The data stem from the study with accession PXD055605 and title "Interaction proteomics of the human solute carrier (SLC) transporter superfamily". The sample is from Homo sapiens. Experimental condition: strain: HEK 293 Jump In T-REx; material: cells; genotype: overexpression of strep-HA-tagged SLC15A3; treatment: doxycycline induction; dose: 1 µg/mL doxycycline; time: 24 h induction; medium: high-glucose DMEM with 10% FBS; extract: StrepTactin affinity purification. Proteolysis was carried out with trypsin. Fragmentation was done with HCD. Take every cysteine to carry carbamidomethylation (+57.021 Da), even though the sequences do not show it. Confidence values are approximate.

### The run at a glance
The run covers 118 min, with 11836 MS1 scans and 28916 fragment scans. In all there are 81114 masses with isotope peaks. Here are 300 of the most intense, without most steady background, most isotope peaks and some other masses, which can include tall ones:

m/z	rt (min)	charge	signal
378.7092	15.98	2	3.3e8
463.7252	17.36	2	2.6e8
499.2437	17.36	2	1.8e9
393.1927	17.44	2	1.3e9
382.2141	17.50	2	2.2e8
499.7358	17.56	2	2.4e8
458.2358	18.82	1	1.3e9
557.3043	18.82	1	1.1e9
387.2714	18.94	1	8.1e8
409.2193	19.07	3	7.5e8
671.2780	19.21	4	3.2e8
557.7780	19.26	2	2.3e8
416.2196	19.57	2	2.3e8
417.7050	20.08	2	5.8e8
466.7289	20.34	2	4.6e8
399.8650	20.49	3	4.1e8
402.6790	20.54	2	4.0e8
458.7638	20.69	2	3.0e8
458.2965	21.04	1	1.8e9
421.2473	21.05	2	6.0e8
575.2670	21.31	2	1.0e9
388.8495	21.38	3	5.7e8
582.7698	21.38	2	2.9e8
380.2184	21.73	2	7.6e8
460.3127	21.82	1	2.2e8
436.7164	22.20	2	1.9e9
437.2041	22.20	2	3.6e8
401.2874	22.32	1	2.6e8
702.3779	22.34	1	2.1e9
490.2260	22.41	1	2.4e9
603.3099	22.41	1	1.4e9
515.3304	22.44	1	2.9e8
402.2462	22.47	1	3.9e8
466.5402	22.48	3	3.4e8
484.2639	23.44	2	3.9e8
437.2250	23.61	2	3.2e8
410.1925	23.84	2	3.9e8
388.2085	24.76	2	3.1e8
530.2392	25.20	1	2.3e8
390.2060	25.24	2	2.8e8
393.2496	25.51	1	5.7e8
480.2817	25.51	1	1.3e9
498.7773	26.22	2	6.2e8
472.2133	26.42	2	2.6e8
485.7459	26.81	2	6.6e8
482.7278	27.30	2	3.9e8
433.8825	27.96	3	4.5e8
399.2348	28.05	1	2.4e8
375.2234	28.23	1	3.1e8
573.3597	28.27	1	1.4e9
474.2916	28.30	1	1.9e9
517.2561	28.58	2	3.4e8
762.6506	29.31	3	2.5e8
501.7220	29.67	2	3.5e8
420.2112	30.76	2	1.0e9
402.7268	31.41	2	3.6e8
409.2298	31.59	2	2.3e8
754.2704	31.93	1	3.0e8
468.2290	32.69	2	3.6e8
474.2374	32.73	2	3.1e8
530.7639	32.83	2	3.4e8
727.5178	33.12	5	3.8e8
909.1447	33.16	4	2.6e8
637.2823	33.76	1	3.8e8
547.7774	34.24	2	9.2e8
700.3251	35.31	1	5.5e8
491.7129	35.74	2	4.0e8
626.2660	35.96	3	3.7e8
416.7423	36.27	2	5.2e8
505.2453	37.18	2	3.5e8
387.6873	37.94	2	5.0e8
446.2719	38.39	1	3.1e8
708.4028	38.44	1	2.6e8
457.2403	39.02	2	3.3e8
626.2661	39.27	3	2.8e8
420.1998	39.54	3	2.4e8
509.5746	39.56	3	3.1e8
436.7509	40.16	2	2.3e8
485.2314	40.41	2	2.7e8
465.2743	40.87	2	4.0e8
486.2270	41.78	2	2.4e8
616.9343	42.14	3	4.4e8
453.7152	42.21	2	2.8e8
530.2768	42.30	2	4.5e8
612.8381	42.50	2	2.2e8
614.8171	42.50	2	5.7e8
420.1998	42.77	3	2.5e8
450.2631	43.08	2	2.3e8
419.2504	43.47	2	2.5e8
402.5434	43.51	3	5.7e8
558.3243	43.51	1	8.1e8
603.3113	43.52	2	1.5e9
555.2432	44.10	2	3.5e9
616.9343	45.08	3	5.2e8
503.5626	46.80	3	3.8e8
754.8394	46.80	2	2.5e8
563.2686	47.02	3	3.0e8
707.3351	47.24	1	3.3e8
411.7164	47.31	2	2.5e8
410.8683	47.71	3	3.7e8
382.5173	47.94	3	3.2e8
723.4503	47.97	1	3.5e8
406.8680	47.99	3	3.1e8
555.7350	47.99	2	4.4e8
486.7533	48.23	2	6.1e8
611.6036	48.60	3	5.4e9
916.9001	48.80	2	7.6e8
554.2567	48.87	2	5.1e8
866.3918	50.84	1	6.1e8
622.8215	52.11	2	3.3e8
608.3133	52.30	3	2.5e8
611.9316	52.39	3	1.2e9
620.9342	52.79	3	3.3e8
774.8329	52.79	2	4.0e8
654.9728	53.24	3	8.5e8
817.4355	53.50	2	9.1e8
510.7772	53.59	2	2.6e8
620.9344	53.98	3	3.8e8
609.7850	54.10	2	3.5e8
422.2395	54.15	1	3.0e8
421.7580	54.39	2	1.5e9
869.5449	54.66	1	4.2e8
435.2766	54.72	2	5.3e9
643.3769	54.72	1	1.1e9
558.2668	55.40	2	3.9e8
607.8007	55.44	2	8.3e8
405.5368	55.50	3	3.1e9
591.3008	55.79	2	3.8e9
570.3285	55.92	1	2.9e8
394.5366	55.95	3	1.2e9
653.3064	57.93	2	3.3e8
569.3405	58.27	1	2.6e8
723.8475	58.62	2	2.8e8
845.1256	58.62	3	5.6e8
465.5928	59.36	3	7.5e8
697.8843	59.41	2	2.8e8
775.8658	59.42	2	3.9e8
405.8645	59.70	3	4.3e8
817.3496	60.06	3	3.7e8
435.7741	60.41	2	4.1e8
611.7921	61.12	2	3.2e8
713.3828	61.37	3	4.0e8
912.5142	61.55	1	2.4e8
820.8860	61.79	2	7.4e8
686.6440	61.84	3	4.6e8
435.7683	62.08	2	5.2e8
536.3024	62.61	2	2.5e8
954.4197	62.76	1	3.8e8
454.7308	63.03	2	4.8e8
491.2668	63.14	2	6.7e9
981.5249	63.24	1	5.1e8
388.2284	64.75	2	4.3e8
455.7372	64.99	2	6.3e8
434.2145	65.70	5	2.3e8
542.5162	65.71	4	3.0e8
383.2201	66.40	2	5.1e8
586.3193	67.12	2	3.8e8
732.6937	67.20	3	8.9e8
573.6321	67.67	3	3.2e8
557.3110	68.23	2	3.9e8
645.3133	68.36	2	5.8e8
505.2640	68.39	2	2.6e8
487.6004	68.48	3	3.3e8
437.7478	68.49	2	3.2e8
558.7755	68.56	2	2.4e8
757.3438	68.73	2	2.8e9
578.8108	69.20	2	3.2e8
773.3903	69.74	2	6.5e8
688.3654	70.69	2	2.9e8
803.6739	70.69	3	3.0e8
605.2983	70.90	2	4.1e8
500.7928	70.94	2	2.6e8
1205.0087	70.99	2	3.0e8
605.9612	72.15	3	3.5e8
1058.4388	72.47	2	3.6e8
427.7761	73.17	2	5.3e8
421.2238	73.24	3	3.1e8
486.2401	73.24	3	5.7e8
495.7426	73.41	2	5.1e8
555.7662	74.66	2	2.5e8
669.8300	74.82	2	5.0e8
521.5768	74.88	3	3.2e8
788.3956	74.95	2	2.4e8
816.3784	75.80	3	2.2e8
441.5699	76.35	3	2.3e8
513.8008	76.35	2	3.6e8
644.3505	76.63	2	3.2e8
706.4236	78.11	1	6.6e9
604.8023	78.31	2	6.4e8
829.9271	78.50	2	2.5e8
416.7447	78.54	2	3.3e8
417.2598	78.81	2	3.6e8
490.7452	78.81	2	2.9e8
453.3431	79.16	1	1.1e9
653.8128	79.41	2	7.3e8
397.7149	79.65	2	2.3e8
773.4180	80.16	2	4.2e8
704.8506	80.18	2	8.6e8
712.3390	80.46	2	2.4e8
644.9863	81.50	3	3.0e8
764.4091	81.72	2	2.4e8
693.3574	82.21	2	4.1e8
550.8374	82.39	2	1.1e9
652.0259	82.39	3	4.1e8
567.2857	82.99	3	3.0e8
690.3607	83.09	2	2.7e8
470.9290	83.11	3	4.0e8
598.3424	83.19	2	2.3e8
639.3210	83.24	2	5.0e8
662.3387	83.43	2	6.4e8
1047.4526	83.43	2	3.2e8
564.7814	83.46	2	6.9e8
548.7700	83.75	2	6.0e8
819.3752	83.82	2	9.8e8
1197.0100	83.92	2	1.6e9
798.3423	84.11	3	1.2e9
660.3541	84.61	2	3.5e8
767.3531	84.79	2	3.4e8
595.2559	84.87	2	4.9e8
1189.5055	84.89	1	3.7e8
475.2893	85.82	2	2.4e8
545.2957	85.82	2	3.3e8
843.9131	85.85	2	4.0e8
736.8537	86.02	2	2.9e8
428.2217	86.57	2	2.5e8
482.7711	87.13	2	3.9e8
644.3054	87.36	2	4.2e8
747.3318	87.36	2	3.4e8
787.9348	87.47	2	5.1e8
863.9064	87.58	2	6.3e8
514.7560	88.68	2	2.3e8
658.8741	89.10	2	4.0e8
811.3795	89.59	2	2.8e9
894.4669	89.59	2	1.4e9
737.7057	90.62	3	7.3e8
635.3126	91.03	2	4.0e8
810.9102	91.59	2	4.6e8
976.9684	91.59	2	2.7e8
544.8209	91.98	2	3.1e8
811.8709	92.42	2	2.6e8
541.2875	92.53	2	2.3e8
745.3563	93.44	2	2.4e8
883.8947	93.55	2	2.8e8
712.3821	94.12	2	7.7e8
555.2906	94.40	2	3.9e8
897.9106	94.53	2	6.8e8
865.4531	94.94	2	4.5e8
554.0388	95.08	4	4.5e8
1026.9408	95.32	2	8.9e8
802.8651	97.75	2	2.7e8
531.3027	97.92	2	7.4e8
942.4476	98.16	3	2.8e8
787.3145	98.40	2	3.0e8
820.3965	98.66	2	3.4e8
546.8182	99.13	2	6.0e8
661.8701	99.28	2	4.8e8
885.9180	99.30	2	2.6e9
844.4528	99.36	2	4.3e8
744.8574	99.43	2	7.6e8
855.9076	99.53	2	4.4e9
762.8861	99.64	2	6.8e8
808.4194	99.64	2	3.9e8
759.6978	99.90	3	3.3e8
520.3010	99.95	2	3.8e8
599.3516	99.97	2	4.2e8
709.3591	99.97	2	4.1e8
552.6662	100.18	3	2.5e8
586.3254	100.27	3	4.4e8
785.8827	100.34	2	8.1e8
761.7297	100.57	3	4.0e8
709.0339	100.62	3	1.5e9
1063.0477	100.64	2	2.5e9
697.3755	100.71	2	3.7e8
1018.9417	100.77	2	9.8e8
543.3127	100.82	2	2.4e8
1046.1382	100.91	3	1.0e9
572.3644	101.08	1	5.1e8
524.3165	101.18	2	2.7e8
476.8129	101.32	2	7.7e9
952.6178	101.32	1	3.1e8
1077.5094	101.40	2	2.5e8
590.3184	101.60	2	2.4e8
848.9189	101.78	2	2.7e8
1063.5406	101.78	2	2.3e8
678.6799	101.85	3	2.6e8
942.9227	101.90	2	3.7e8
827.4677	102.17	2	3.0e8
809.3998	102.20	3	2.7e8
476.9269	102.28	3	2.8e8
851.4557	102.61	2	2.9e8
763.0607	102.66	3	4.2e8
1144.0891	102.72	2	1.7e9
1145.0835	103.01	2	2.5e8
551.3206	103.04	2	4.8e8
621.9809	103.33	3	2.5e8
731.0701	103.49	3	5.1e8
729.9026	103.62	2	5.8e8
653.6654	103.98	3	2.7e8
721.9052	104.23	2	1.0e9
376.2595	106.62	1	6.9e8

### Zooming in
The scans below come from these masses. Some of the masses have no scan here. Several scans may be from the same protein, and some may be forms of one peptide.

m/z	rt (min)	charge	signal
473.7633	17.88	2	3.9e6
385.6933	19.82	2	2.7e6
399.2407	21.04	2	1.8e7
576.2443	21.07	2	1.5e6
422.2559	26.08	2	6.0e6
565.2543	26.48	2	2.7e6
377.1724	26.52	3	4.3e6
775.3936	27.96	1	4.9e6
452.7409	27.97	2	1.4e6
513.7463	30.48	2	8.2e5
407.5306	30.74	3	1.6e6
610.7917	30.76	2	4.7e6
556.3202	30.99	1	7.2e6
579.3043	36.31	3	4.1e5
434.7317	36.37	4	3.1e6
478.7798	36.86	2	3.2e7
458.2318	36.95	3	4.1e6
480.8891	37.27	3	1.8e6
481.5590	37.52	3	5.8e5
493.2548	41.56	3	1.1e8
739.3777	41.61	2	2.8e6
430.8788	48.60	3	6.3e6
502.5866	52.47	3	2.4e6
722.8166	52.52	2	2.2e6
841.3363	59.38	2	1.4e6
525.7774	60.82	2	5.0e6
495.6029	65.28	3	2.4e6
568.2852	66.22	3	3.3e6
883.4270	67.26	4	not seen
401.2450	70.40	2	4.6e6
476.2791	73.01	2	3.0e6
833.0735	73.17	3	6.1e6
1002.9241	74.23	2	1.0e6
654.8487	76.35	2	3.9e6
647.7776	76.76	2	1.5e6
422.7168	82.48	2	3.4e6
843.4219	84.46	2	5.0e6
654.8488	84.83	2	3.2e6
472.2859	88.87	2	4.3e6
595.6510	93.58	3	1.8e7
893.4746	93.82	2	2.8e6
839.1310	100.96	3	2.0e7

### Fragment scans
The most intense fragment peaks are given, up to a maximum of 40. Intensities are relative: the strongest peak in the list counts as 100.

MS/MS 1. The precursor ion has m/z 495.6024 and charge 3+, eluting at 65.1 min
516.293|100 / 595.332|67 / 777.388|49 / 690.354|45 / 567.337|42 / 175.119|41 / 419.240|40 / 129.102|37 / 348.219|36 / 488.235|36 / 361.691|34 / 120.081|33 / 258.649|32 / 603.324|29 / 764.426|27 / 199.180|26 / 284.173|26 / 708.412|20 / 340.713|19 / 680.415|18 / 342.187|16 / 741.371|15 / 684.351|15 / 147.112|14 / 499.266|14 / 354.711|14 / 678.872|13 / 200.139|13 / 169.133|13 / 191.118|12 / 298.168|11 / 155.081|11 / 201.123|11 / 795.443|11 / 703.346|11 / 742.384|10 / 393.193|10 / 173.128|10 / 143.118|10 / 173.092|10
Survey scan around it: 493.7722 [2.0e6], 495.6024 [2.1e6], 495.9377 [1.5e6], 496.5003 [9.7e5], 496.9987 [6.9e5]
Annotation:
175.119 → y1 +R
419.240 → y3 +PF
516.293 → y4 +P
258.649 → y4^2
603.324 → y5 +S
690.354 → y6 +S
777.388 → y7 +S
678.872 → y13^2
342.187 → b4
595.332 → b7 +PGV
298.168 → b7^2
708.412 → b8 +L
354.711 → b8^2
795.443 → b9 +S
499.266 → y4-NH3
567.337 → a7
680.415 → a8
155.081 → PG internal
173.128 → LS-CO internal
201.123 → LS internal
120.081 → imm(F)
Peptide call: GAGRPGVLSSSPPFR
Est. probability: 99%

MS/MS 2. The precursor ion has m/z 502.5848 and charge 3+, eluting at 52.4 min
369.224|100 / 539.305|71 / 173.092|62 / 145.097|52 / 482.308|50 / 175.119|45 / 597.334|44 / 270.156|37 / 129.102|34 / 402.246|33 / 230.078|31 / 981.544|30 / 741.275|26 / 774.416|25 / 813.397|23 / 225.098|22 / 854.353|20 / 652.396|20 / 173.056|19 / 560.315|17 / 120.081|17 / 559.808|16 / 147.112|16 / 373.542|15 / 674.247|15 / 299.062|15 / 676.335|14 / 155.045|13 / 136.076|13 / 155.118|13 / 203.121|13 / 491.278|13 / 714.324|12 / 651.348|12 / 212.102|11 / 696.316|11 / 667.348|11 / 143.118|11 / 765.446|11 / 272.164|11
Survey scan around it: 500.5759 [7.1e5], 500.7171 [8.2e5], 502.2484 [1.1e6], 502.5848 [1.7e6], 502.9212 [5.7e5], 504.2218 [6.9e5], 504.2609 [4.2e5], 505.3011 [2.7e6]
Annotation:
175.119 → y1 +R
402.246 → y3 +NL
539.305 → y4 +H
270.156 → y4^2
652.396 → y5 +I
981.544 → y8 +SEL
491.278 → y8^2
559.808 → y9^2 +H
667.348 → y12^2 +GAS
173.056 → b2 +[Formyl]-SG
230.078 → b3 +G
741.275 → b8
854.353 → b9 +L
155.045 → b2-H2O
560.315 → y9^2 isotope
Peptide call: [Formyl]-SGGASHSELIHNLR
Est. probability: 50%
Lower-ranked matches: S[Formyl]GGASHSELIHNLR, 40%
Same sequence; the site is what is uncertain.

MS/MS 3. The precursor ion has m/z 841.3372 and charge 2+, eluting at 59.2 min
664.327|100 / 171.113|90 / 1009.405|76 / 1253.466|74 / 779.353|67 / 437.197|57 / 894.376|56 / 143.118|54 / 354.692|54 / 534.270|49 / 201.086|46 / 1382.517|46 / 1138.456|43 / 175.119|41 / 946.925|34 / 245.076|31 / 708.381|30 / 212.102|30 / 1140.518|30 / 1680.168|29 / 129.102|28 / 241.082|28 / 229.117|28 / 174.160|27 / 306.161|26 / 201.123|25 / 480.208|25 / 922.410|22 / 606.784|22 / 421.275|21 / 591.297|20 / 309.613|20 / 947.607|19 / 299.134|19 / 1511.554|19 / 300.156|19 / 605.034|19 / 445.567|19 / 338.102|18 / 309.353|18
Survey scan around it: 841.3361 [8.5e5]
Annotation:
175.119 → y1 +R
306.161 → y2 +M
437.197 → y3 +M
664.327 → y6 +GGI
779.353 → y7 +D
894.376 → y8 +D
1009.405 → y9 +D
1138.456 → y10 +E
1253.466 → y11 +D
1382.517 → y12 +E
1511.554 → y13 +E
171.113 → b2 +VA
300.156 → b3 +E
143.118 → a2
201.086 → AE internal
245.076 → ED internal
Peptide call: VAEEDEDDDGGIMMR
Est. probability: 99%

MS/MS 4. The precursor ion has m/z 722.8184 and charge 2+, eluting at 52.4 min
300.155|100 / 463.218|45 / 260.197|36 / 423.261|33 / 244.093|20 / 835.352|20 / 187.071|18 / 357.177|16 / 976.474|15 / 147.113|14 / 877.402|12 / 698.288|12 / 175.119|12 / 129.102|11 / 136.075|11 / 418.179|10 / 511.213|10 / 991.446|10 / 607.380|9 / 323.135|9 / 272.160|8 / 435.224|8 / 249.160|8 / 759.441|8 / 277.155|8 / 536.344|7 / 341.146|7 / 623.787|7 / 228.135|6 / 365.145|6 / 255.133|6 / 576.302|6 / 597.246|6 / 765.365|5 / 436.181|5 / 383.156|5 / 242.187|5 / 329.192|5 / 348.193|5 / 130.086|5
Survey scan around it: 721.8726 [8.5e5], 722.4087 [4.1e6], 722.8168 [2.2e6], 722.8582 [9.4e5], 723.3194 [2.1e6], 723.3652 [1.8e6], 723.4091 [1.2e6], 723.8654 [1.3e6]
Annotation:
175.119 → y1 +R
597.246 → y4 +FCD
698.288 → y5 +T
835.352 → y6 +H
418.179 → y6^2
991.446 → y8 +GV
623.787 → y11^2 +PSA
383.156 → b4
511.213 → b6 +AG
365.145 → b4-H2O
436.181 → b5-H2O
Peptide call: [Gln->pyro-Glu]-QSPSAGVHTFCDR
Est. probability: 99%

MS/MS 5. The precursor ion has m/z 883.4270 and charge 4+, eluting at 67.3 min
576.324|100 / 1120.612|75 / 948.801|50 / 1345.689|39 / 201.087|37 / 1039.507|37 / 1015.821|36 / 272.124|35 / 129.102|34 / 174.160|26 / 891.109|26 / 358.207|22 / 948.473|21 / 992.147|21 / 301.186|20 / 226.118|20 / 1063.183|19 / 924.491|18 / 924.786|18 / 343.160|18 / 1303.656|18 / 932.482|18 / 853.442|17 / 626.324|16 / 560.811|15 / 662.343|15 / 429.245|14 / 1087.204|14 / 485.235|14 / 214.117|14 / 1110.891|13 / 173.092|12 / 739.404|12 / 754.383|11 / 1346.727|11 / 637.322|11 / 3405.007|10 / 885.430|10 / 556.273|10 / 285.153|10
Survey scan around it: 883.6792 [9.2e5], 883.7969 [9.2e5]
Annotation:
301.186 → y3 +PGK
358.207 → y4 +G
429.245 → y5 +A
739.404 → y9
948.801 → y29^3
1087.204 → y34^3
201.087 → b2 +AE
272.124 → b3 +A
343.160 → b4 +A
485.235 → b6 +AA
556.273 → b7 +A
129.102 → y1-H2O
173.092 → a2
214.117 → AAA internal
226.118 → AGP internal
285.153 → AAAA internal
Peptide call: AEAAAAAMATPARPGEAEDAAERPLQ[Deamidated]DEPAAAAGPGK
Est. probability: 25%
Lower-ranked matches: AEAAAAAMATPARPGEAEDAAERPLQDEPAAAAGPGK with an M+1 precursor, 10%; other, 65%

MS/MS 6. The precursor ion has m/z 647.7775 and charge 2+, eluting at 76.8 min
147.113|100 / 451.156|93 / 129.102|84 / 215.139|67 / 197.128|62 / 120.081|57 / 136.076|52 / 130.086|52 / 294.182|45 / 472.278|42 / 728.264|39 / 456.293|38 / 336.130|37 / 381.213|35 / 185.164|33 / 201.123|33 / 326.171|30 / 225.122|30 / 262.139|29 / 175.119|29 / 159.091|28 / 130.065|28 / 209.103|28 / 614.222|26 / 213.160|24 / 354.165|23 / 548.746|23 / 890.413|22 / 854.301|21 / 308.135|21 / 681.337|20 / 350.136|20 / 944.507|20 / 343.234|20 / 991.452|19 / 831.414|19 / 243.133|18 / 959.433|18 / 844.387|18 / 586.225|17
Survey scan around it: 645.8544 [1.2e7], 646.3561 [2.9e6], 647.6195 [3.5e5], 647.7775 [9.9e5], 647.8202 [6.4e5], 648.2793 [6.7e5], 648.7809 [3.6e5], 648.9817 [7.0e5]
Annotation:
147.113 → y1 +K
294.182 → y2 +F
381.213 → y3 +S
681.337 → y5 +NW
844.387 → y6 +Y
959.433 → y7 +D
548.746 → y8^2 +H
336.130 → b3 +[Gln->pyro-Glu]-QSH
451.156 → b4 +D
614.222 → b5 +Y
728.264 → b6 +N
129.102 → y1-H2O
130.086 → y1-NH3
308.135 → a3
586.225 → a5
120.081 → imm(F)
136.076 → imm(Y)
159.091 → imm(W)
Peptide call: [Gln->pyro-Glu]-QSHDYNWSFK
Est. probability: 99%

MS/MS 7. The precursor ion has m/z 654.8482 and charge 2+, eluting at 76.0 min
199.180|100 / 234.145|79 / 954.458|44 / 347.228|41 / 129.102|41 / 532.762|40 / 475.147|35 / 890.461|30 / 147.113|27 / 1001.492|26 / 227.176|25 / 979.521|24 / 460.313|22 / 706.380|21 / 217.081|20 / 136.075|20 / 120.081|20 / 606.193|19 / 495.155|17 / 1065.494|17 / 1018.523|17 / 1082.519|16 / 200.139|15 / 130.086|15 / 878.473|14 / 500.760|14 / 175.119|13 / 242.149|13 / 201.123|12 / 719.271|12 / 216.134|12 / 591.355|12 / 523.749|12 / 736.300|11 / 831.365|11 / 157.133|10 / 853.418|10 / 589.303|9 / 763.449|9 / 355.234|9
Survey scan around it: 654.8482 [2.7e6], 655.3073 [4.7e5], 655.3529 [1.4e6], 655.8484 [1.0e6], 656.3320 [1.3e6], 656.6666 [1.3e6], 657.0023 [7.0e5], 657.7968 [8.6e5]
Annotation:
147.113 → y1 +K
234.145 → y2 +S
347.228 → y3 +I
460.313 → y4 +I
591.355 → y5 +M
706.380 → y6 +D
853.418 → y7 +M[Oxidation]
954.458 → y8 +T
1082.519 → y9 +Q
227.176 → b2 +LL
355.234 → b3 +Q
129.102 → y1-H2O
130.086 → y1-NH3
216.134 → y2-H2O
890.461 → y8-CH4SO
1018.523 → y9-CH4SO
1065.494 → y9-NH3
532.762 → y9-H2O^2
589.303 → y10-H2O^2
831.365 → b7-H2O
199.180 → a2
201.123 → IS internal
242.149 → LQ internal
495.155 → TM[Oxidation]DM internal
Peptide call: LLQTM[Oxidation]DMIISK
Est. probability: 99%

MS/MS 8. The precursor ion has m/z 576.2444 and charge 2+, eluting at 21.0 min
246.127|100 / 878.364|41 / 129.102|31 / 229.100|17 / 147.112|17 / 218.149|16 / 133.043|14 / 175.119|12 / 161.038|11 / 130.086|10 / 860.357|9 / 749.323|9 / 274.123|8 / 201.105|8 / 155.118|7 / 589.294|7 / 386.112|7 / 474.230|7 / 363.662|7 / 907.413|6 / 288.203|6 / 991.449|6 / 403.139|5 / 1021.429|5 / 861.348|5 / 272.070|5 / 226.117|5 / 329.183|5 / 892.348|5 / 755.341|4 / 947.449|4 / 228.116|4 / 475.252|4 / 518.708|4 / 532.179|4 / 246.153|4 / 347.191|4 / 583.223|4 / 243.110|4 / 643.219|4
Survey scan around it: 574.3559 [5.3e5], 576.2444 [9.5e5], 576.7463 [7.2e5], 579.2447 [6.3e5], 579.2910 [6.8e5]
Annotation:
147.112 → y1 +K
218.149 → y2 +A
347.191 → y3 +E
475.252 → y4 +Q
589.294 → y5 +N
749.323 → y6 +C
878.364 → y7 +E
991.449 → y8 +I
274.123 → b2 +CI
129.102 → y1-H2O
130.086 → y1-NH3
329.183 → y3-H2O
860.357 → y7-H2O
133.043 → a1
246.127 → a2
243.110 → NQ internal
403.139 → CNQ internal
532.179 → ECNQ internal
Peptide call: CIECNQEAK
Est. probability: 99%

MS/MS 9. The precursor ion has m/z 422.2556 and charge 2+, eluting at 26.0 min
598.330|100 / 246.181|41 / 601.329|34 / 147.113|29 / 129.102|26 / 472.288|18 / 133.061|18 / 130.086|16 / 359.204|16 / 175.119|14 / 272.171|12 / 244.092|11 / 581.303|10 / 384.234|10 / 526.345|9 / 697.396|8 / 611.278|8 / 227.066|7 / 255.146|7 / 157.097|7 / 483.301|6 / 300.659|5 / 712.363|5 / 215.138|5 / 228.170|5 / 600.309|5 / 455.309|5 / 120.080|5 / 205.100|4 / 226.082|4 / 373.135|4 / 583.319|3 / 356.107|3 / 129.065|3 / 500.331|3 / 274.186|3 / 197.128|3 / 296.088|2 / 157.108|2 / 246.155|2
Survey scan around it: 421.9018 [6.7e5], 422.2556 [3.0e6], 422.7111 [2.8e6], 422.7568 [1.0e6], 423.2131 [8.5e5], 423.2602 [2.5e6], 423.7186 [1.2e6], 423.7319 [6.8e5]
Annotation:
147.113 → y1 +K
246.181 → y2 +V
384.234 → b3 +RVQ
483.301 → b4 +V
598.330 → b5 +D
697.396 → b6 +V
129.102 → y1-H2O
130.086 → y1-NH3
228.170 → y2-H2O
581.303 → b5-NH3
455.309 → a4
Peptide call: RVQVDVK
Est. probability: 95%

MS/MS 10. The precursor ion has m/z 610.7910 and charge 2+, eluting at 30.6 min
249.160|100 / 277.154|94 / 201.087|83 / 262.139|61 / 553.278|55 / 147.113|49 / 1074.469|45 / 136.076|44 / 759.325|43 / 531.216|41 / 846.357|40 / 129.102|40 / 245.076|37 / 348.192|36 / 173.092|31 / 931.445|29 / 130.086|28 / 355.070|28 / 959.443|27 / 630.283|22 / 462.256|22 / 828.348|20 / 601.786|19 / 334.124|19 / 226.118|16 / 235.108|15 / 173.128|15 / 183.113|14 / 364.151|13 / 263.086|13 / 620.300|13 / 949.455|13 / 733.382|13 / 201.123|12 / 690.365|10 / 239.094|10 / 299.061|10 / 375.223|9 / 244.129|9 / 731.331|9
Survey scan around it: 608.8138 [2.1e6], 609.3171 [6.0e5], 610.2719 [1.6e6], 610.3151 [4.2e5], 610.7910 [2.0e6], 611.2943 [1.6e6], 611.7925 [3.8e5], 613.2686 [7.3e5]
Annotation:
147.113 → y1 +K
262.139 → y2 +D
375.223 → y3 +L
462.256 → y4 +S
690.365 → y6 +VE
949.455 → y9 +GSD
553.278 → y10^2 +R
531.216 → b5
630.283 → b6 +V
759.325 → b7 +E
846.357 → b8 +S
959.443 → b9 +L
1074.469 → b10 +D
129.102 → y1-H2O
130.086 → y1-NH3
244.129 → y2-H2O
828.348 → b8-H2O
731.331 → a7
931.445 → a9
601.786 → p-H2O^2
173.128 → SL-CO internal
183.113 → SL-H2O internal
201.123 → SL internal
Peptide call: DRGSDVESLDK
Est. probability: 99%

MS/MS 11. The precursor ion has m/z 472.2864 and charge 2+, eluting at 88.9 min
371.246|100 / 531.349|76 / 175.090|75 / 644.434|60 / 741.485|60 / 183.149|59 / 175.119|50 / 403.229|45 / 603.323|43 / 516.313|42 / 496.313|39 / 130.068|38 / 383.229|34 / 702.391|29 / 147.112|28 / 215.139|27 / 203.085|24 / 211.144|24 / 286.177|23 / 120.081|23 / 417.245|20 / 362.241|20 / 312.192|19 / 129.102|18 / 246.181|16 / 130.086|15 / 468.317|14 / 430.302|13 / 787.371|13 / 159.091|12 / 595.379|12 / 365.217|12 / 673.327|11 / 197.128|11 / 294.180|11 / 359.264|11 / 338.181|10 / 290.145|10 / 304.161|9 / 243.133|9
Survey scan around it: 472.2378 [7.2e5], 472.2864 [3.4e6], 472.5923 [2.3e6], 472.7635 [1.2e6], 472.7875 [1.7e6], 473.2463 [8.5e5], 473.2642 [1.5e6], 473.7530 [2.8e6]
Annotation:
147.112 → y1 +K
246.181 → y2 +V
359.264 → y3 +L
430.302 → y4 +A
531.349 → y5 +T
644.434 → y6 +L
741.485 → y7 +P
371.246 → y7^2
203.085 → b2 +MA
129.102 → y1-H2O
130.086 → y1-NH3
362.241 → y7-H2O^2
175.090 → a2
183.149 → PL-CO internal
197.128 → LT-H2O internal
211.144 → PL internal
215.139 → LT internal
286.177 → LTA internal
294.180 → PLT-H2O internal
312.192 → PLT internal
383.229 → APLT internal
496.313 → PLTAL internal
595.379 → PLTALV internal
Peptide call: MAPLTALVK
Est. probability: 99%

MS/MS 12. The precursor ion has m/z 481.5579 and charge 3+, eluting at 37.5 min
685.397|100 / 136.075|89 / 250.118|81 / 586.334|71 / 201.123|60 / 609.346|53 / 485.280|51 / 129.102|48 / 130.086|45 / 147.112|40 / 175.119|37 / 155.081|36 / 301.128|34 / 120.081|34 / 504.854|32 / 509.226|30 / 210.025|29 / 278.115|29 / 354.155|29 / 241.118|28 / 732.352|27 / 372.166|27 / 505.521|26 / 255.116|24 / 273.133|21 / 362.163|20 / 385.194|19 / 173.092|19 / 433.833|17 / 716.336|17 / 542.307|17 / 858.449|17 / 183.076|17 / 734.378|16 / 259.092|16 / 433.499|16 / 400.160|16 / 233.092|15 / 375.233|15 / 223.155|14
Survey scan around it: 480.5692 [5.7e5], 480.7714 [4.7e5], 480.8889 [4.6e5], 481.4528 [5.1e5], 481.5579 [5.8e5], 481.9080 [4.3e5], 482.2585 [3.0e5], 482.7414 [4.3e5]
Annotation:
175.119 → y1 +R
375.233 → y3 +LS
609.346 → y5 +PH
385.194 → y6^2 +C
183.076 → b2-H2O
173.092 → a2
Peptide call: EAEEVNCPHLSR with an M+2 precursor
Est. probability: 75%
Lower-ranked matches: other, 25%

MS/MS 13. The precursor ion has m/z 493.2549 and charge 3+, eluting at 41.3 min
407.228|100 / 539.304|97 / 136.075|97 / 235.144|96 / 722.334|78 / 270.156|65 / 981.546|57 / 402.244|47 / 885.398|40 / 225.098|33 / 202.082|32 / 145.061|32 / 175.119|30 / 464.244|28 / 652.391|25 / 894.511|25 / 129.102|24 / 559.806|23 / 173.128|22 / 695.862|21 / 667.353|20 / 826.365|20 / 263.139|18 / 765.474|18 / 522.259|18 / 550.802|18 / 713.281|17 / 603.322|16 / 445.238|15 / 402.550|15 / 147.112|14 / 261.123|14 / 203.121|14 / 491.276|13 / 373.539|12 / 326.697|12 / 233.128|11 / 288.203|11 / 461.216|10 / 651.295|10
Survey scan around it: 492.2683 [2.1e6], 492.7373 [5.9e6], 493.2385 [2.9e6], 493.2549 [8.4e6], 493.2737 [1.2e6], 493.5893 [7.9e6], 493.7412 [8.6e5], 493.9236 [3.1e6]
Annotation:
175.119 → y1 +R
288.203 → y2 +L
402.244 → y3 +N
539.304 → y4 +H
270.156 → y4^2
652.391 → y5 +I
326.697 → y5^2
765.474 → y6 +L
894.511 → y7 +E
981.546 → y8 +S
491.276 → y8^2
559.806 → y9^2 +H
603.322 → y10^2 +S
667.353 → y12^2 +GA
445.238 → y12^3
695.862 → y13^2 +G
464.244 → y13^3
145.061 → b2 +SG
202.082 → b3 +G
713.281 → b8
826.365 → b9 +L
550.802 → y9-H2O^2
225.098 → SH internal
Peptide call: SGGASHSELIHNLR
Est. probability: 99%
Apparently also in the isolation window: VYAEDPYK (2+, m/z 492.74): y1 147.112, b2 263.139, y3 407.228, y5 651.295, y6 722.334, y7 885.398

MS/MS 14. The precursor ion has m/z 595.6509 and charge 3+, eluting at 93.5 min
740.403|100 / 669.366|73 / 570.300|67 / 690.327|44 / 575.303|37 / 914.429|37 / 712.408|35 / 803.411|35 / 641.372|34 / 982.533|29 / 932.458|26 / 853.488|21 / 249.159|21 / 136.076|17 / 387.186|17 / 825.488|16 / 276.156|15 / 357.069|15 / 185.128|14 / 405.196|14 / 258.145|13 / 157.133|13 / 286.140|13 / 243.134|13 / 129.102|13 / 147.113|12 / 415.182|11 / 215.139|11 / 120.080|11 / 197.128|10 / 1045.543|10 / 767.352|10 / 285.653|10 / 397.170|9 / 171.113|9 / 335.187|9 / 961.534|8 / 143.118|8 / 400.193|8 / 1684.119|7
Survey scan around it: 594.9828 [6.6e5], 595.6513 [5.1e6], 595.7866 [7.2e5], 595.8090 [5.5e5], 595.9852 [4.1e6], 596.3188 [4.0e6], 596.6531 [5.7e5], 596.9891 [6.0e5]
Annotation:
147.113 → y1 +K
276.156 → y2 +E
405.196 → y3 +E
575.303 → y5 +GL
690.327 → y6 +D
803.411 → y7 +I
932.458 → y8 +E
1045.543 → y9 +L
400.193 → b3 +REN
570.300 → b5 +LG
285.653 → b5^2
669.366 → b6 +V
335.187 → b6^2
740.403 → b7 +A
853.488 → b8 +L
982.533 → b9 +E
129.102 → y1-H2O
258.145 → y2-H2O
387.186 → y3-H2O
641.372 → a6
712.408 → a7
825.488 → a8
143.118 → LG-CO internal
157.133 → AL-CO internal
171.113 → LG internal
185.128 → AL internal
215.139 → LE-CO internal
243.134 → LE internal
286.140 → IDG internal
415.182 → EIDG internal
Peptide call: RENLGVALEIDGLEEK
Est. probability: 99%

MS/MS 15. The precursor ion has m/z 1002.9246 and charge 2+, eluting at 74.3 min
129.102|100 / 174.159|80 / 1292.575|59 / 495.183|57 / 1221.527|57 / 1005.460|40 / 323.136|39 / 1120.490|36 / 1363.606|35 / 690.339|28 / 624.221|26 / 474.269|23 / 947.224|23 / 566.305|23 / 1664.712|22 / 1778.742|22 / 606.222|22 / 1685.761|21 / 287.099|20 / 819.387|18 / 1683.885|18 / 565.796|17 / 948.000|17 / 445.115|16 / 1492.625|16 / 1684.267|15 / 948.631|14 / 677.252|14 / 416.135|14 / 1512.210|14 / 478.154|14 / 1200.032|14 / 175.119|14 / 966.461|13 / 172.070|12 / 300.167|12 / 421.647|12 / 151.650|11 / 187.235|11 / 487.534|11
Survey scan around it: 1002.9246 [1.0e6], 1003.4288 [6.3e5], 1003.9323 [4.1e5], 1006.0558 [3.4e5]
Annotation:
175.119 → y1 +R
474.269 → y4 +GLE
690.339 → y6 +SE
819.387 → y7 +E
1005.460 → y8 +W
1120.490 → y9 +D
1221.527 → y10 +T
1292.575 → y11 +A
1363.606 → y12 +A
1664.712 → y15 +GDE
1778.742 → y16 +N
323.136 → b3-H2O
495.183 → b5-H2O
624.221 → b6-H2O
172.070 → NG internal
287.099 → NGD internal
Peptide call: EPNGDEAATDWESEGLER
Est. probability: 99%

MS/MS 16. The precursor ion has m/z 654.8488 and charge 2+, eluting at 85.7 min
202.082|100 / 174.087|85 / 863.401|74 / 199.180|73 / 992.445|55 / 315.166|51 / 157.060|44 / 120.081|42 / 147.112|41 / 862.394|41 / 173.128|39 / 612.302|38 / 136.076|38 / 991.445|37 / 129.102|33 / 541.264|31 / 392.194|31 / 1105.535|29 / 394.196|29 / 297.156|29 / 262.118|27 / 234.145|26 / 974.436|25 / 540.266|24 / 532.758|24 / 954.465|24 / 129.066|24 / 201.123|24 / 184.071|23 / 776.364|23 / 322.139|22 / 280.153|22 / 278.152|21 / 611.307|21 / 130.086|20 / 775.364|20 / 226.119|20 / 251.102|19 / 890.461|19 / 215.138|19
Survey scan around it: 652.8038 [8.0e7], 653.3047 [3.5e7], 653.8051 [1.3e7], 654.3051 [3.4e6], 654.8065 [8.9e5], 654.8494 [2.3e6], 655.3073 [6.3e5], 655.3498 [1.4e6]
Same precursor as scan 7, but 10 min later. Shared peaks include that scan's y1, y2 and y8.
Annotation:
147.112 → y1 +K
234.145 → y2 +S
954.465 → y8
129.102 → y1-H2O
130.086 → y1-NH3
890.461 → y8-CH4SO
532.758 → y9-H2O^2
199.180 → a2
Peptide call: LLQTM[Oxidation]DMIISK
Est. probability: 55%
Lower-ranked matches: LLQTMDM[Oxidation]IISK, 35%
Same sequence; the site is what is uncertain.

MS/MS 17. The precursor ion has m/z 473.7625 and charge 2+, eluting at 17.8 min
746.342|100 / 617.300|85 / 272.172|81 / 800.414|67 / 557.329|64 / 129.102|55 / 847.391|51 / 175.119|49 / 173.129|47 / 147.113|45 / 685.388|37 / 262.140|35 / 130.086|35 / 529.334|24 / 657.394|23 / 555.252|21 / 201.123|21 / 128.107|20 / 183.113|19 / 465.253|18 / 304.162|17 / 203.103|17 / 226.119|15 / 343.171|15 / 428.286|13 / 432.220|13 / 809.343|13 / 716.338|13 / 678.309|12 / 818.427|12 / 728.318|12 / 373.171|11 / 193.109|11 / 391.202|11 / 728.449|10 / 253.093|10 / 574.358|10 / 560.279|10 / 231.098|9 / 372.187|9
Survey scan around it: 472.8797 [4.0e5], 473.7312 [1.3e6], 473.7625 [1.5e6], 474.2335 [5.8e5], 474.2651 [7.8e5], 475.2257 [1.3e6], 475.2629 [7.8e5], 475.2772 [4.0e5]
Annotation:
147.113 → y1 +K
262.140 → y2 +D
428.286 → b4
557.329 → b5 +E
685.388 → b6 +Q
800.414 → b7 +D
129.102 → y1-H2O
130.086 → y1-NH3
372.187 → y3-H2O
373.171 → y3-NH3
529.334 → a5
657.394 → a6
465.253 → p-NH3^2
Peptide call: GK[Trimethyl]ISEQDK
Est. probability: 85%
Lower-ranked matches: other, 15%

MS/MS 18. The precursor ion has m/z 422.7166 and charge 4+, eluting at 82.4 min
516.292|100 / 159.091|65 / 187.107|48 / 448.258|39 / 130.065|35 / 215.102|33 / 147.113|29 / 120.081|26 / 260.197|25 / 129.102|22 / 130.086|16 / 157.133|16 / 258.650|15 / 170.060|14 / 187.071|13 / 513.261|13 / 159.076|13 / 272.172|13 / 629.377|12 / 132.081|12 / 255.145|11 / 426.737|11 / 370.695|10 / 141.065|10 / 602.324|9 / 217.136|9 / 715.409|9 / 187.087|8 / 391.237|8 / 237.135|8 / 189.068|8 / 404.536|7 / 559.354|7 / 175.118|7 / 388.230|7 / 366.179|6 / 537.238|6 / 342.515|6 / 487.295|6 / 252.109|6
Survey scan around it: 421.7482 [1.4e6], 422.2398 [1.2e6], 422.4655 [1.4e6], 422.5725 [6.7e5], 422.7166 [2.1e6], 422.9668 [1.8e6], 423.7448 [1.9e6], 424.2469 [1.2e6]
Annotation:
147.113 → y1 +K
260.197 → y2 +I
391.237 → y3 +M
448.258 → y4 +G
187.071 → b2 +GE
537.238 → b5 +VHN
129.102 → y1-H2O
130.086 → y1-NH3
159.076 → a2
366.179 → EVH internal
120.081 → imm(F)
159.091 → imm(W)
Peptide call: GEVHNKPSGFWGMIK with an M+1 precursor
Est. probability: 90%

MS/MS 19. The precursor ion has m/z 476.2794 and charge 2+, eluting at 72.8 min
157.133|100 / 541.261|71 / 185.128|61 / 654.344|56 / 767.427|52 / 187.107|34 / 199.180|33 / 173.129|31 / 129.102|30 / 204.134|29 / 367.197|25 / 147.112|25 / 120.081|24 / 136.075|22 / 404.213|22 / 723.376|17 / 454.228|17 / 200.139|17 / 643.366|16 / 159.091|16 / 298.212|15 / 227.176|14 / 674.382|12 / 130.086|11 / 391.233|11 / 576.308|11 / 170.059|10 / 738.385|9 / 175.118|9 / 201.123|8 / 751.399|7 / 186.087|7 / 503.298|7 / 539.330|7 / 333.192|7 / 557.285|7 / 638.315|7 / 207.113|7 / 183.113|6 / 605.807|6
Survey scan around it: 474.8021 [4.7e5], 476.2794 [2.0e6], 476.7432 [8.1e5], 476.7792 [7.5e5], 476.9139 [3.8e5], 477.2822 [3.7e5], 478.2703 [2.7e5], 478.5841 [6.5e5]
Annotation:
147.112 → y1 +K
204.134 → y2 +G
367.197 → y3 +Y
454.228 → y4 +S
541.261 → y5 +S
654.344 → y6 +L
767.427 → y7 +L
185.128 → b2 +AL
298.212 → b3 +L
129.102 → y1-H2O
130.086 → y1-NH3
187.107 → y2-NH3
157.133 → a2
173.129 → LS-CO internal
183.113 → LS-H2O internal
199.180 → LL-CO internal
201.123 → LS internal
227.176 → LL internal
136.075 → imm(Y)
Peptide call: ALLLSSYGK
Est. probability: 99%

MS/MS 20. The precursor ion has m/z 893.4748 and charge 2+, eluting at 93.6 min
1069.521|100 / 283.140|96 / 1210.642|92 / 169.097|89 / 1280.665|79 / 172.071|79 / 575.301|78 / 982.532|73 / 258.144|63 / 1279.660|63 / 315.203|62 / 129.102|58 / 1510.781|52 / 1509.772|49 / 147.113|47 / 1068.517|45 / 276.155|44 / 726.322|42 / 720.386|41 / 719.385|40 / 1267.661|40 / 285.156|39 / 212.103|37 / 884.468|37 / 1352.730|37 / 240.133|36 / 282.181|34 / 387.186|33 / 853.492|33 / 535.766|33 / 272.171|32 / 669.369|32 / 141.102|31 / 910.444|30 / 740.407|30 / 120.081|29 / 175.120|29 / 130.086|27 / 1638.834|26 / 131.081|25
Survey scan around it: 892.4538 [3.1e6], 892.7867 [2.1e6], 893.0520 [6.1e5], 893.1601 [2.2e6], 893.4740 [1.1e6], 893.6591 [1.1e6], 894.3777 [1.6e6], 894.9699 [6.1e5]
Annotation:
147.113 → y1 +K
276.155 → y2 +E
575.301 → y5 +GLE
669.369 → b6
740.407 → b7 +A
853.492 → b8 +L
982.532 → b9 +E
1210.642 → b11 +ID
1267.661 → b12 +G
1638.834 → b15 +LEE
129.102 → y1-H2O
130.086 → y1-NH3
258.144 → y2-H2O
387.186 → y3-H2O
884.468 → p-NH3^2
285.156 → NLG internal
Peptide call: RENLGVALEIDGLEEK with an M+1 precursor
Est. probability: 99%

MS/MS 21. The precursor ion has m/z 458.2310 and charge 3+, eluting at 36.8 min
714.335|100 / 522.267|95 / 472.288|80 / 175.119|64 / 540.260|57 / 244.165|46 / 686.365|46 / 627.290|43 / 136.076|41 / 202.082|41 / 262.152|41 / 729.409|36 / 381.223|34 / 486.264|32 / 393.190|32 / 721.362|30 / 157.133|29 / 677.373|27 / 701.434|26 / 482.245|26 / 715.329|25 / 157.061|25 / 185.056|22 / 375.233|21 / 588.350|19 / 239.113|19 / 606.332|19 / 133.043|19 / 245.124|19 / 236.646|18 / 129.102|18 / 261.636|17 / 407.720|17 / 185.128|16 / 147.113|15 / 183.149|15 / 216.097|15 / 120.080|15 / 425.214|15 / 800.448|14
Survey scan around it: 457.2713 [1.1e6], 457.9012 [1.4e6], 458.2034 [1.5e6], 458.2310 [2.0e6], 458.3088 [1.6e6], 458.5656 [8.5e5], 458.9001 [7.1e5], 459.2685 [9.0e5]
Annotation:
175.119 → y1 +R
262.152 → y2 +S
425.214 → y3 +Y
522.267 → y4 +P
261.636 → y4^2
486.264 → b4
245.124 → y2-NH3
381.223 → b3-H2O
136.076 → imm(Y)
Peptide call: RIESPMHPYSR
Est. probability: 99%

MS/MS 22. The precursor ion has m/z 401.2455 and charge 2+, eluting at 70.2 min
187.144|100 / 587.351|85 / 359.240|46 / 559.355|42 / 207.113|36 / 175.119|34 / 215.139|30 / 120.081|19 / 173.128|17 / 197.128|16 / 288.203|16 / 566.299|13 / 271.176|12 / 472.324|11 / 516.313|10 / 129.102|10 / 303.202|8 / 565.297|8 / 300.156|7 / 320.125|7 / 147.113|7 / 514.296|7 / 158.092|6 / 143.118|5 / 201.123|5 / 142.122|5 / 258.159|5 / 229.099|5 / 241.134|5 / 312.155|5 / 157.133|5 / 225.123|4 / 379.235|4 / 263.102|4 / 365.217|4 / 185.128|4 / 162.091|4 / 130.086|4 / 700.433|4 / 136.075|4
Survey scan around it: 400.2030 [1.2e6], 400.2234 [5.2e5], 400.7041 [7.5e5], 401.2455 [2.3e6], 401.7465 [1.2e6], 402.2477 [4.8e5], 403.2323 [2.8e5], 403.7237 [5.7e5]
Annotation:
175.119 → y1 +R
288.203 → y2 +I
359.240 → y3 +A
472.324 → y4 +I
559.355 → y5 +S
158.092 → y1-NH3
271.176 → y2-NH3
225.123 → b2-H2O
312.155 → b3-H2O
215.139 → a2
Peptide call: ELSIAIR
Est. probability: 95%

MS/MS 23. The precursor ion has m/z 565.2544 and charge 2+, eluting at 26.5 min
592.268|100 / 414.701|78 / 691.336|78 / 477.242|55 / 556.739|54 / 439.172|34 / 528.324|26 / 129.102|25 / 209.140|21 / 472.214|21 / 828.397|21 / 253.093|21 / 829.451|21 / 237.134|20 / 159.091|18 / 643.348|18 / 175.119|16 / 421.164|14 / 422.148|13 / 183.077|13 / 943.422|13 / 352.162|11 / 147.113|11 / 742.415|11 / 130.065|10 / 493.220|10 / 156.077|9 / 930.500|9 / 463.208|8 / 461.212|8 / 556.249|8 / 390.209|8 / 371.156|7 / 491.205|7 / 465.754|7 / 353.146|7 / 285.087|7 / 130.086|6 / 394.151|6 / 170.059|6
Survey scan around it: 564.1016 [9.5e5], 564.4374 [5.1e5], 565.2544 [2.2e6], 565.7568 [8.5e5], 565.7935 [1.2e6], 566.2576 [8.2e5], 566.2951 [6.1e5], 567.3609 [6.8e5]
Annotation:
175.119 → y1 +R
390.209 → y4 +GGT
477.242 → y5 +S
592.268 → y6 +D
691.336 → y7 +V
828.397 → y8 +H
414.701 → y8^2
943.422 → y9 +D
472.214 → y9^2
439.172 → b3 +WDH
463.208 → y9-H2O^2
421.164 → b3-H2O
556.249 → p-H2O^2
556.739 → p-NH3^2
209.140 → HV-CO internal
237.134 → HV internal
253.093 → DH internal
352.162 → DHV internal
159.091 → imm(W)
Peptide call: WDHVDSGGTR
Est. probability: 99%

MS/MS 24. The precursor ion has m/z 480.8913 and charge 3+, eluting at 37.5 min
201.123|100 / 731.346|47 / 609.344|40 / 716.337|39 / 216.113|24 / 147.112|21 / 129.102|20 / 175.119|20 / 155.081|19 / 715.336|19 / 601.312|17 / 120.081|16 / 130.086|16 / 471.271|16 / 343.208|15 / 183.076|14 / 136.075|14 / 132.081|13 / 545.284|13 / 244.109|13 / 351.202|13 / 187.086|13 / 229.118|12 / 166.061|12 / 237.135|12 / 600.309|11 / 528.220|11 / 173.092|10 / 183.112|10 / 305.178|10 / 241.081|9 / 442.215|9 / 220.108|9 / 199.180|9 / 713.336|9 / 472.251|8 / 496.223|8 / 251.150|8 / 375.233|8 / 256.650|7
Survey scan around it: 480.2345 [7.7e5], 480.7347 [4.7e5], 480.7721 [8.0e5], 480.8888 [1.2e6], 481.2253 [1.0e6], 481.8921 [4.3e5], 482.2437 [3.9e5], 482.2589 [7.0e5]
Annotation:
175.119 → y1 +R
375.233 → y3 +LS
256.650 → y4^2 +H
609.344 → y5 +P
305.178 → y5^2
442.215 → y7^2 +NC
183.076 → b2-H2O
173.092 → a2
Peptide call: EAEEVNCPHLSR
Est. probability: 90%

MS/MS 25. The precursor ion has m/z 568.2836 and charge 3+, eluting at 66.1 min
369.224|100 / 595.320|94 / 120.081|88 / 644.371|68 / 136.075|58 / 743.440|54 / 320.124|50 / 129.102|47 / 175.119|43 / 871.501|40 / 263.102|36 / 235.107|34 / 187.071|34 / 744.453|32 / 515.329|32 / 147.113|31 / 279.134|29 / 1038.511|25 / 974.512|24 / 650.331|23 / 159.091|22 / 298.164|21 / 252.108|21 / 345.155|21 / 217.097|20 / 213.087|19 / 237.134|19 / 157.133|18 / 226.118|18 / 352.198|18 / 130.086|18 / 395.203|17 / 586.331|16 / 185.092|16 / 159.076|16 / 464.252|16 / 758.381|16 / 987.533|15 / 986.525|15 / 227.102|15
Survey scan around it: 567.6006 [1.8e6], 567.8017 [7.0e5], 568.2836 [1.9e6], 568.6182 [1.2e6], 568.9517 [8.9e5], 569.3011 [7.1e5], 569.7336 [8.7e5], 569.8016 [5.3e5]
Annotation:
147.113 → y1 +K
464.252 → y4 +GM[Oxidation]I
650.331 → y5 +W
1038.511 → y9
187.071 → b2 +GE
129.102 → y1-H2O
130.086 → y1-NH3
586.331 → y5-CH4SO
974.512 → y9-CH4SO
159.076 → a2
120.081 → imm(F)
159.091 → imm(W)
Peptide call: GEVHNKPSGFWGM[Oxidation]IK
Est. probability: 90%

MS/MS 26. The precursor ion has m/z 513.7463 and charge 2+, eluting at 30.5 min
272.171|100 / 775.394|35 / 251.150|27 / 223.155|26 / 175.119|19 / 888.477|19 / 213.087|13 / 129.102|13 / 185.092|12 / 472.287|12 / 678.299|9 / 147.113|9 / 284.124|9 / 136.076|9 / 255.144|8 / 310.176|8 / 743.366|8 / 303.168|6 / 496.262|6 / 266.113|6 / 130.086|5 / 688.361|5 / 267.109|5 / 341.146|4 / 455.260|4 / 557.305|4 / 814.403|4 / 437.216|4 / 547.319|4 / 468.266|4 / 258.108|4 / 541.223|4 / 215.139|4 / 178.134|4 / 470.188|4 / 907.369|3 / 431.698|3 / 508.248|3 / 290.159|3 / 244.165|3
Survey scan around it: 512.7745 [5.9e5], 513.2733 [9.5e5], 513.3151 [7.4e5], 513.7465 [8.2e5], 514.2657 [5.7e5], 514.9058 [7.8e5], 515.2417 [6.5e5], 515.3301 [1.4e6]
Annotation:
175.119 → y1 +R
272.171 → y2 +P
557.305 → y5 +AVD
743.366 → y7 +GE
814.403 → y8 +A
213.087 → b2 +DP
284.124 → b3 +A
341.146 → b4 +G
470.188 → b5 +E
541.223 → b6 +A
255.144 → y2-NH3
266.113 → b3-H2O
185.092 → a2
258.108 → AGE internal
Peptide call: DPAGEAVDPR
Est. probability: 99%

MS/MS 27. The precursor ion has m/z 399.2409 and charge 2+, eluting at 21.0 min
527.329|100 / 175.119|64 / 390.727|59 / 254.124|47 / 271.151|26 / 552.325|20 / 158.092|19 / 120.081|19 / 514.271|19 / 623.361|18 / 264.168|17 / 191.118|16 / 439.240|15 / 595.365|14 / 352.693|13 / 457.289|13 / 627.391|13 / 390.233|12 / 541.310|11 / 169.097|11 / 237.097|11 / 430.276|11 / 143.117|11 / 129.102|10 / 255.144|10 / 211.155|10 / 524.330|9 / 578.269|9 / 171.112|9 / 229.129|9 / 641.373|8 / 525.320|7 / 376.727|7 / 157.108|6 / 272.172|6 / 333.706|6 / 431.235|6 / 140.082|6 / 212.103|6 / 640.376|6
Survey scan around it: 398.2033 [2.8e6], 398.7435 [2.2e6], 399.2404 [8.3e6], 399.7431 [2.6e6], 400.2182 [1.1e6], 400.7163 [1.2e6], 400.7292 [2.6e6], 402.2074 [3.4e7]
Annotation:
175.119 → y1 +R
430.276 → y4 +AIA
527.329 → y5 +P
264.168 → y5^2
271.151 → b2 +NR
439.240 → b4 +PA
552.325 → b5 +I
623.361 → b6 +A
157.108 → y1-H2O
158.092 → y1-NH3
229.129 → y2-NH3
333.706 → y6-NH3^2
254.124 → b2-NH3
524.330 → a5
595.365 → a6
390.233 → p-H2O^2
390.727 → p-NH3^2
169.097 → PA internal
Peptide call: NRPAIAR
Est. probability: 98%

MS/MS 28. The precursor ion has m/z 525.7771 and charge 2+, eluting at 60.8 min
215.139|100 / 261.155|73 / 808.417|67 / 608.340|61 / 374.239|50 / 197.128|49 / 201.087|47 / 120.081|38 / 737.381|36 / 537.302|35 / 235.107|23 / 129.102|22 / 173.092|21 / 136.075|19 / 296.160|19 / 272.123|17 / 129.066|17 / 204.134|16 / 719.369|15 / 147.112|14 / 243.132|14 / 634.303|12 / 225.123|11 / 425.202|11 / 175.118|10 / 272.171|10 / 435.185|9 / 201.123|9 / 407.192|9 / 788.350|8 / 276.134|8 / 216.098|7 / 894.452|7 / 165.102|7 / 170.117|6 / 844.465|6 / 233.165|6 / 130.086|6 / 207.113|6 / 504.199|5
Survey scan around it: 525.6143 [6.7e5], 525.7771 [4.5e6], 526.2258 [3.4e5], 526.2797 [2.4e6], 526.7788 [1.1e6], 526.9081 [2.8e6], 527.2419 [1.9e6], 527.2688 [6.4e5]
Annotation:
147.112 → y1 +K
204.134 → y2 +G
261.155 → y3 +G
374.239 → y4 +L
537.302 → y5 +Y
608.340 → y6 +A
737.381 → y7 +E
808.417 → y8 +A
243.132 → b2 +EI
129.102 → y1-H2O
130.086 → y1-NH3
719.369 → y7-H2O
225.123 → b2-H2O
296.160 → b3-H2O
425.202 → b4-H2O
215.139 → a2
173.092 → AE-CO internal
201.087 → AE internal
207.113 → AY-CO internal
235.107 → AY internal
272.123 → AEA internal
435.185 → AEAY internal
136.075 → imm(Y)
Peptide call: EIAEAYLGGK
Est. probability: 99%

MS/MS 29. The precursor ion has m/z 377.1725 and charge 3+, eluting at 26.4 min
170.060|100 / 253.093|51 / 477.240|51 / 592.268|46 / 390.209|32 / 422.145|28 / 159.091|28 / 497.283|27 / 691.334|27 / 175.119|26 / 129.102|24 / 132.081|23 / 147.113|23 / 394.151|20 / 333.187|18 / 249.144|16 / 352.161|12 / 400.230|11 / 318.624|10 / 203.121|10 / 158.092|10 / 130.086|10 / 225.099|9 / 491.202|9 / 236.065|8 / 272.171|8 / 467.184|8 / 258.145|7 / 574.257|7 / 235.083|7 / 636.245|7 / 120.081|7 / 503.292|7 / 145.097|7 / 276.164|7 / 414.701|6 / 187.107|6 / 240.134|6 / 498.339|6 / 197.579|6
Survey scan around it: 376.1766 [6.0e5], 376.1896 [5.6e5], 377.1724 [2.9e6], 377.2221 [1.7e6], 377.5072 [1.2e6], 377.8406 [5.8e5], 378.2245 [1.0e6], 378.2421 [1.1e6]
The same neutral mass as scan 23, in a different charge state and at about the same time. Recurring here: scan 23's y1, y4, y5, y6, y7 and y8^2.
Annotation:
175.119 → y1 +R
276.164 → y2 +T
333.187 → y3 +G
390.209 → y4 +G
477.240 → y5 +S
592.268 → y6 +D
691.334 → y7 +V
414.701 → y8^2 +H
158.092 → y1-NH3
574.257 → y6-H2O
352.161 → DHV internal
467.184 → DHVD internal
159.091 → imm(W)
Peptide call: WDHVDSGGTR
Est. probability: 99%

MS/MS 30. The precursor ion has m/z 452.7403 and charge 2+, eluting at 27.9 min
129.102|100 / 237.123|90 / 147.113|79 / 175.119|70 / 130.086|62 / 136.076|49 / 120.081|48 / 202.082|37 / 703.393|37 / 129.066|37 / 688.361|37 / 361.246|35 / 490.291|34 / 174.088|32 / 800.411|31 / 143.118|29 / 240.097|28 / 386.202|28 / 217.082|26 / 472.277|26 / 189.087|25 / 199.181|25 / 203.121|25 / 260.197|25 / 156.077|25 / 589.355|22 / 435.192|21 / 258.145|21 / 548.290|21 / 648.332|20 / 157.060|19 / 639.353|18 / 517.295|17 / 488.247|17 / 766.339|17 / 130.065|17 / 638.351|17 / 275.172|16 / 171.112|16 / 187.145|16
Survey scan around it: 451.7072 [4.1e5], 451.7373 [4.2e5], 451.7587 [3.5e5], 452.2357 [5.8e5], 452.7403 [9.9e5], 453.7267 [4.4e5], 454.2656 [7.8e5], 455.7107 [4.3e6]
Annotation:
147.113 → y1 +K
260.197 → y2 +L
361.246 → y3 +T
490.291 → y4 +E
589.355 → y5 +V
703.393 → y6 +N
202.082 → b2 +NS
129.102 → y1-H2O
130.086 → y1-NH3
472.277 → y4-H2O
174.088 → a2
Peptide call: NSNVETLK
Est. probability: 99%

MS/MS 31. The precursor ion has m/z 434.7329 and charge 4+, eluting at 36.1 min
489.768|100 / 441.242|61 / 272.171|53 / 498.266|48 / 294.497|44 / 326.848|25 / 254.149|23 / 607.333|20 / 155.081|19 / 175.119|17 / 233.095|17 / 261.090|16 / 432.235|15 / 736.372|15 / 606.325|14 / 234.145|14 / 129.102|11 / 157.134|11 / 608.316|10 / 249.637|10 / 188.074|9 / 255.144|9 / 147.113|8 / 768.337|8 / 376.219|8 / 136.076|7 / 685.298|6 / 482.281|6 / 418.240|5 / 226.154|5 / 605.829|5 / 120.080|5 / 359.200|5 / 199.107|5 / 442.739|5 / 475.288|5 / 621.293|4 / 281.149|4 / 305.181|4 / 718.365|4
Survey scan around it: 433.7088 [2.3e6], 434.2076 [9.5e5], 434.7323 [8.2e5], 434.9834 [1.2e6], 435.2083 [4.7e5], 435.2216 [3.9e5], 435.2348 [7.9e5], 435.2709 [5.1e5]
Annotation:
175.119 → y1 +R
272.171 → y2 +P
498.266 → y4 +PE
249.637 → y4^2
441.242 → b7^2
294.497 → b7^3
489.768 → b8^2 +P
326.848 → b8^3
359.200 → b9^3 +P
255.144 → y2-NH3
432.235 → b7-H2O^2
226.154 → KP internal
136.076 → imm(Y)
Peptide call: RKPMRPDPPYPEPR
Est. probability: 90%

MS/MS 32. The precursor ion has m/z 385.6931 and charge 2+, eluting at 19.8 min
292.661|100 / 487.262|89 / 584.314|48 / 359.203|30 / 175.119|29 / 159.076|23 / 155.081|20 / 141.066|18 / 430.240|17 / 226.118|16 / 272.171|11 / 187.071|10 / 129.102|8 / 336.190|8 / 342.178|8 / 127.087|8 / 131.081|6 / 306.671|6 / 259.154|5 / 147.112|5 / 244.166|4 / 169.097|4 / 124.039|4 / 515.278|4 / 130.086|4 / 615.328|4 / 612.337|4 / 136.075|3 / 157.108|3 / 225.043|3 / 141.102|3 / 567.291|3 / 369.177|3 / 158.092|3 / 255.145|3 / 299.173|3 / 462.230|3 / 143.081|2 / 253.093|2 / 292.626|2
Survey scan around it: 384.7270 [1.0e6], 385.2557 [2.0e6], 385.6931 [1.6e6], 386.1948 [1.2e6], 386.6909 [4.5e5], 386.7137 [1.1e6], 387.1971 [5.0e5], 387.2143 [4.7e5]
Annotation:
175.119 → y1 +R
359.203 → y3 +PS
430.240 → y4 +A
487.262 → y5 +G
584.314 → y6 +P
292.661 → y6^2
187.071 → b2 +GE
157.108 → y1-H2O
158.092 → y1-NH3
342.178 → y3-NH3
567.291 → y6-NH3
159.076 → a2
127.087 → PG-CO internal
141.102 → AP-CO internal
155.081 → PG internal
169.097 → AP internal
226.118 → PGA internal
Peptide call: GEPGAPSR
Est. probability: 98%

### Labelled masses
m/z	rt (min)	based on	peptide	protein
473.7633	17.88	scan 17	GK[Trimethyl]ISEQDK	HSPA2
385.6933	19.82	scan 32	GEPGAPSR	C6orf47
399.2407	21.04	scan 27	NRPAIAR	ALYREF
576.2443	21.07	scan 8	CIECNQEAK	ARV1
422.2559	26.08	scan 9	RVQVDVK	TRIM28
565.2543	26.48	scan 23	WDHVDSGGTR	C6orf47
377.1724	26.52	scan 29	WDHVDSGGTR	C6orf47
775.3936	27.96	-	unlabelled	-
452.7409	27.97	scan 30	NSNVETLK	RAD50
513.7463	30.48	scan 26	DPAGEAVDPR	ZCCHC3
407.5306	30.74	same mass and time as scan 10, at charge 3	DRGSDVESLDK	YME1L1
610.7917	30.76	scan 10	DRGSDVESLDK	YME1L1
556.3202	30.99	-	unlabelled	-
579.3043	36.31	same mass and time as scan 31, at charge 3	RKPMRPDPPYPEPR	C6orf47
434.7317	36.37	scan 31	RKPMRPDPPYPEPR	C6orf47
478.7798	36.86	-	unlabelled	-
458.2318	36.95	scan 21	RIESPMHPYSR	YME1L1
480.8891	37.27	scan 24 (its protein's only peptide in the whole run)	EAEEVNCPHLSR	TMEM255A (rests on one peptide)
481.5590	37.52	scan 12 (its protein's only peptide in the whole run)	EAEEVNCPHLSR with an M+2 precursor (uncertain)	TMEM255A, if the peptide is right (rests on one peptide)
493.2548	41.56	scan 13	SGGASHSELIHNLR	PCMT1
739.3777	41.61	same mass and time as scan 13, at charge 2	SGGASHSELIHNLR	PCMT1
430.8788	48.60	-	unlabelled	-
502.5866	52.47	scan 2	[Formyl]-SGGASHSELIHNLR (site uncertain)	PCMT1
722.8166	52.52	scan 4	[Gln->pyro-Glu]-QSPSAGVHTFCDR	WDTC1
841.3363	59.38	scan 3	VAEEDEDDDGGIMMR	SLC9A1
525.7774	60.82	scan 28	EIAEAYLGGK	HSPA2
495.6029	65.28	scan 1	GAGRPGVLSSSPPFR	SLC35F5
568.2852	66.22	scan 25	GEVHNKPSGFWGM[Oxidation]IK	GPR89A
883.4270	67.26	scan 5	AEAAAAAMATPARPGEAEDAAERPLQ[Deamidated]DEPAAAAGPGK (only a guess)	ZCCHC3, if the peptide is right
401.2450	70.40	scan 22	ELSIAIR	PRKDC (or a close relative)
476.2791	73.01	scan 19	ALLLSSYGK	ARV1
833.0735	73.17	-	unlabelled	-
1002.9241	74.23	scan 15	EPNGDEAATDWESEGLER	C6orf47
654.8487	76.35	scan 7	LLQTM[Oxidation]DMIISK	GPR89A
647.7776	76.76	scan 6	[Gln->pyro-Glu]-QSHDYNWSFK	SPTLC2
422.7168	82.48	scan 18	GEVHNKPSGFWGMIK with an M+1 precursor	GPR89A
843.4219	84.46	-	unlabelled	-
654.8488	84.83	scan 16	LLQTM[Oxidation]DMIISK (site uncertain)	GPR89A
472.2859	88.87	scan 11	MAPLTALVK	PRKDC
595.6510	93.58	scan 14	RENLGVALEIDGLEEK	CCDC167
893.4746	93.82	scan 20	RENLGVALEIDGLEEK with an M+1 precursor	CCDC167
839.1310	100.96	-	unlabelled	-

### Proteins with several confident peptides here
- Scans 7, 16, 18 and 25: 2 peptides of Golgi pH regulator A (GPR89A, B7ZAQ6). These scans cover residues 193-203 and 218-232 of its 455 residues.
- Scans 8 and 19: 2 peptides of Protein ARV1 (ARV1, Q9H2C2). These scans cover residues 34-42 and 182-190 of its 271 residues.
- Scans 10 and 21: 2 peptides of ATP-dependent zinc metalloprotease YME1L1 (YME1L1, Q96TA2). These scans cover residues 243-253 and 447-457 of its 773 residues.
- Scans 11 and 22: 2 peptides of DNA-dependent protein kinase catalytic subunit (PRKDC, P78527). These scans cover residues 358-364 and 2094-2102 of its 4128 residues. 1 of the peptides could also come from a close relative.
- Scans 15, 23, 29, 31 and 32: 4 peptides of Uncharacterized protein C6orf47 (C6orf47, O95873). These scans cover residues 17-30, 117-126, 160-167 and 264-281 of its 294 residues.
- Scans 17 and 28: 2 peptides of Heat shock-related 70 kDa protein 2 (HSPA2, P54652). These scans cover residues 130-139 and 563-570 of its 639 residues.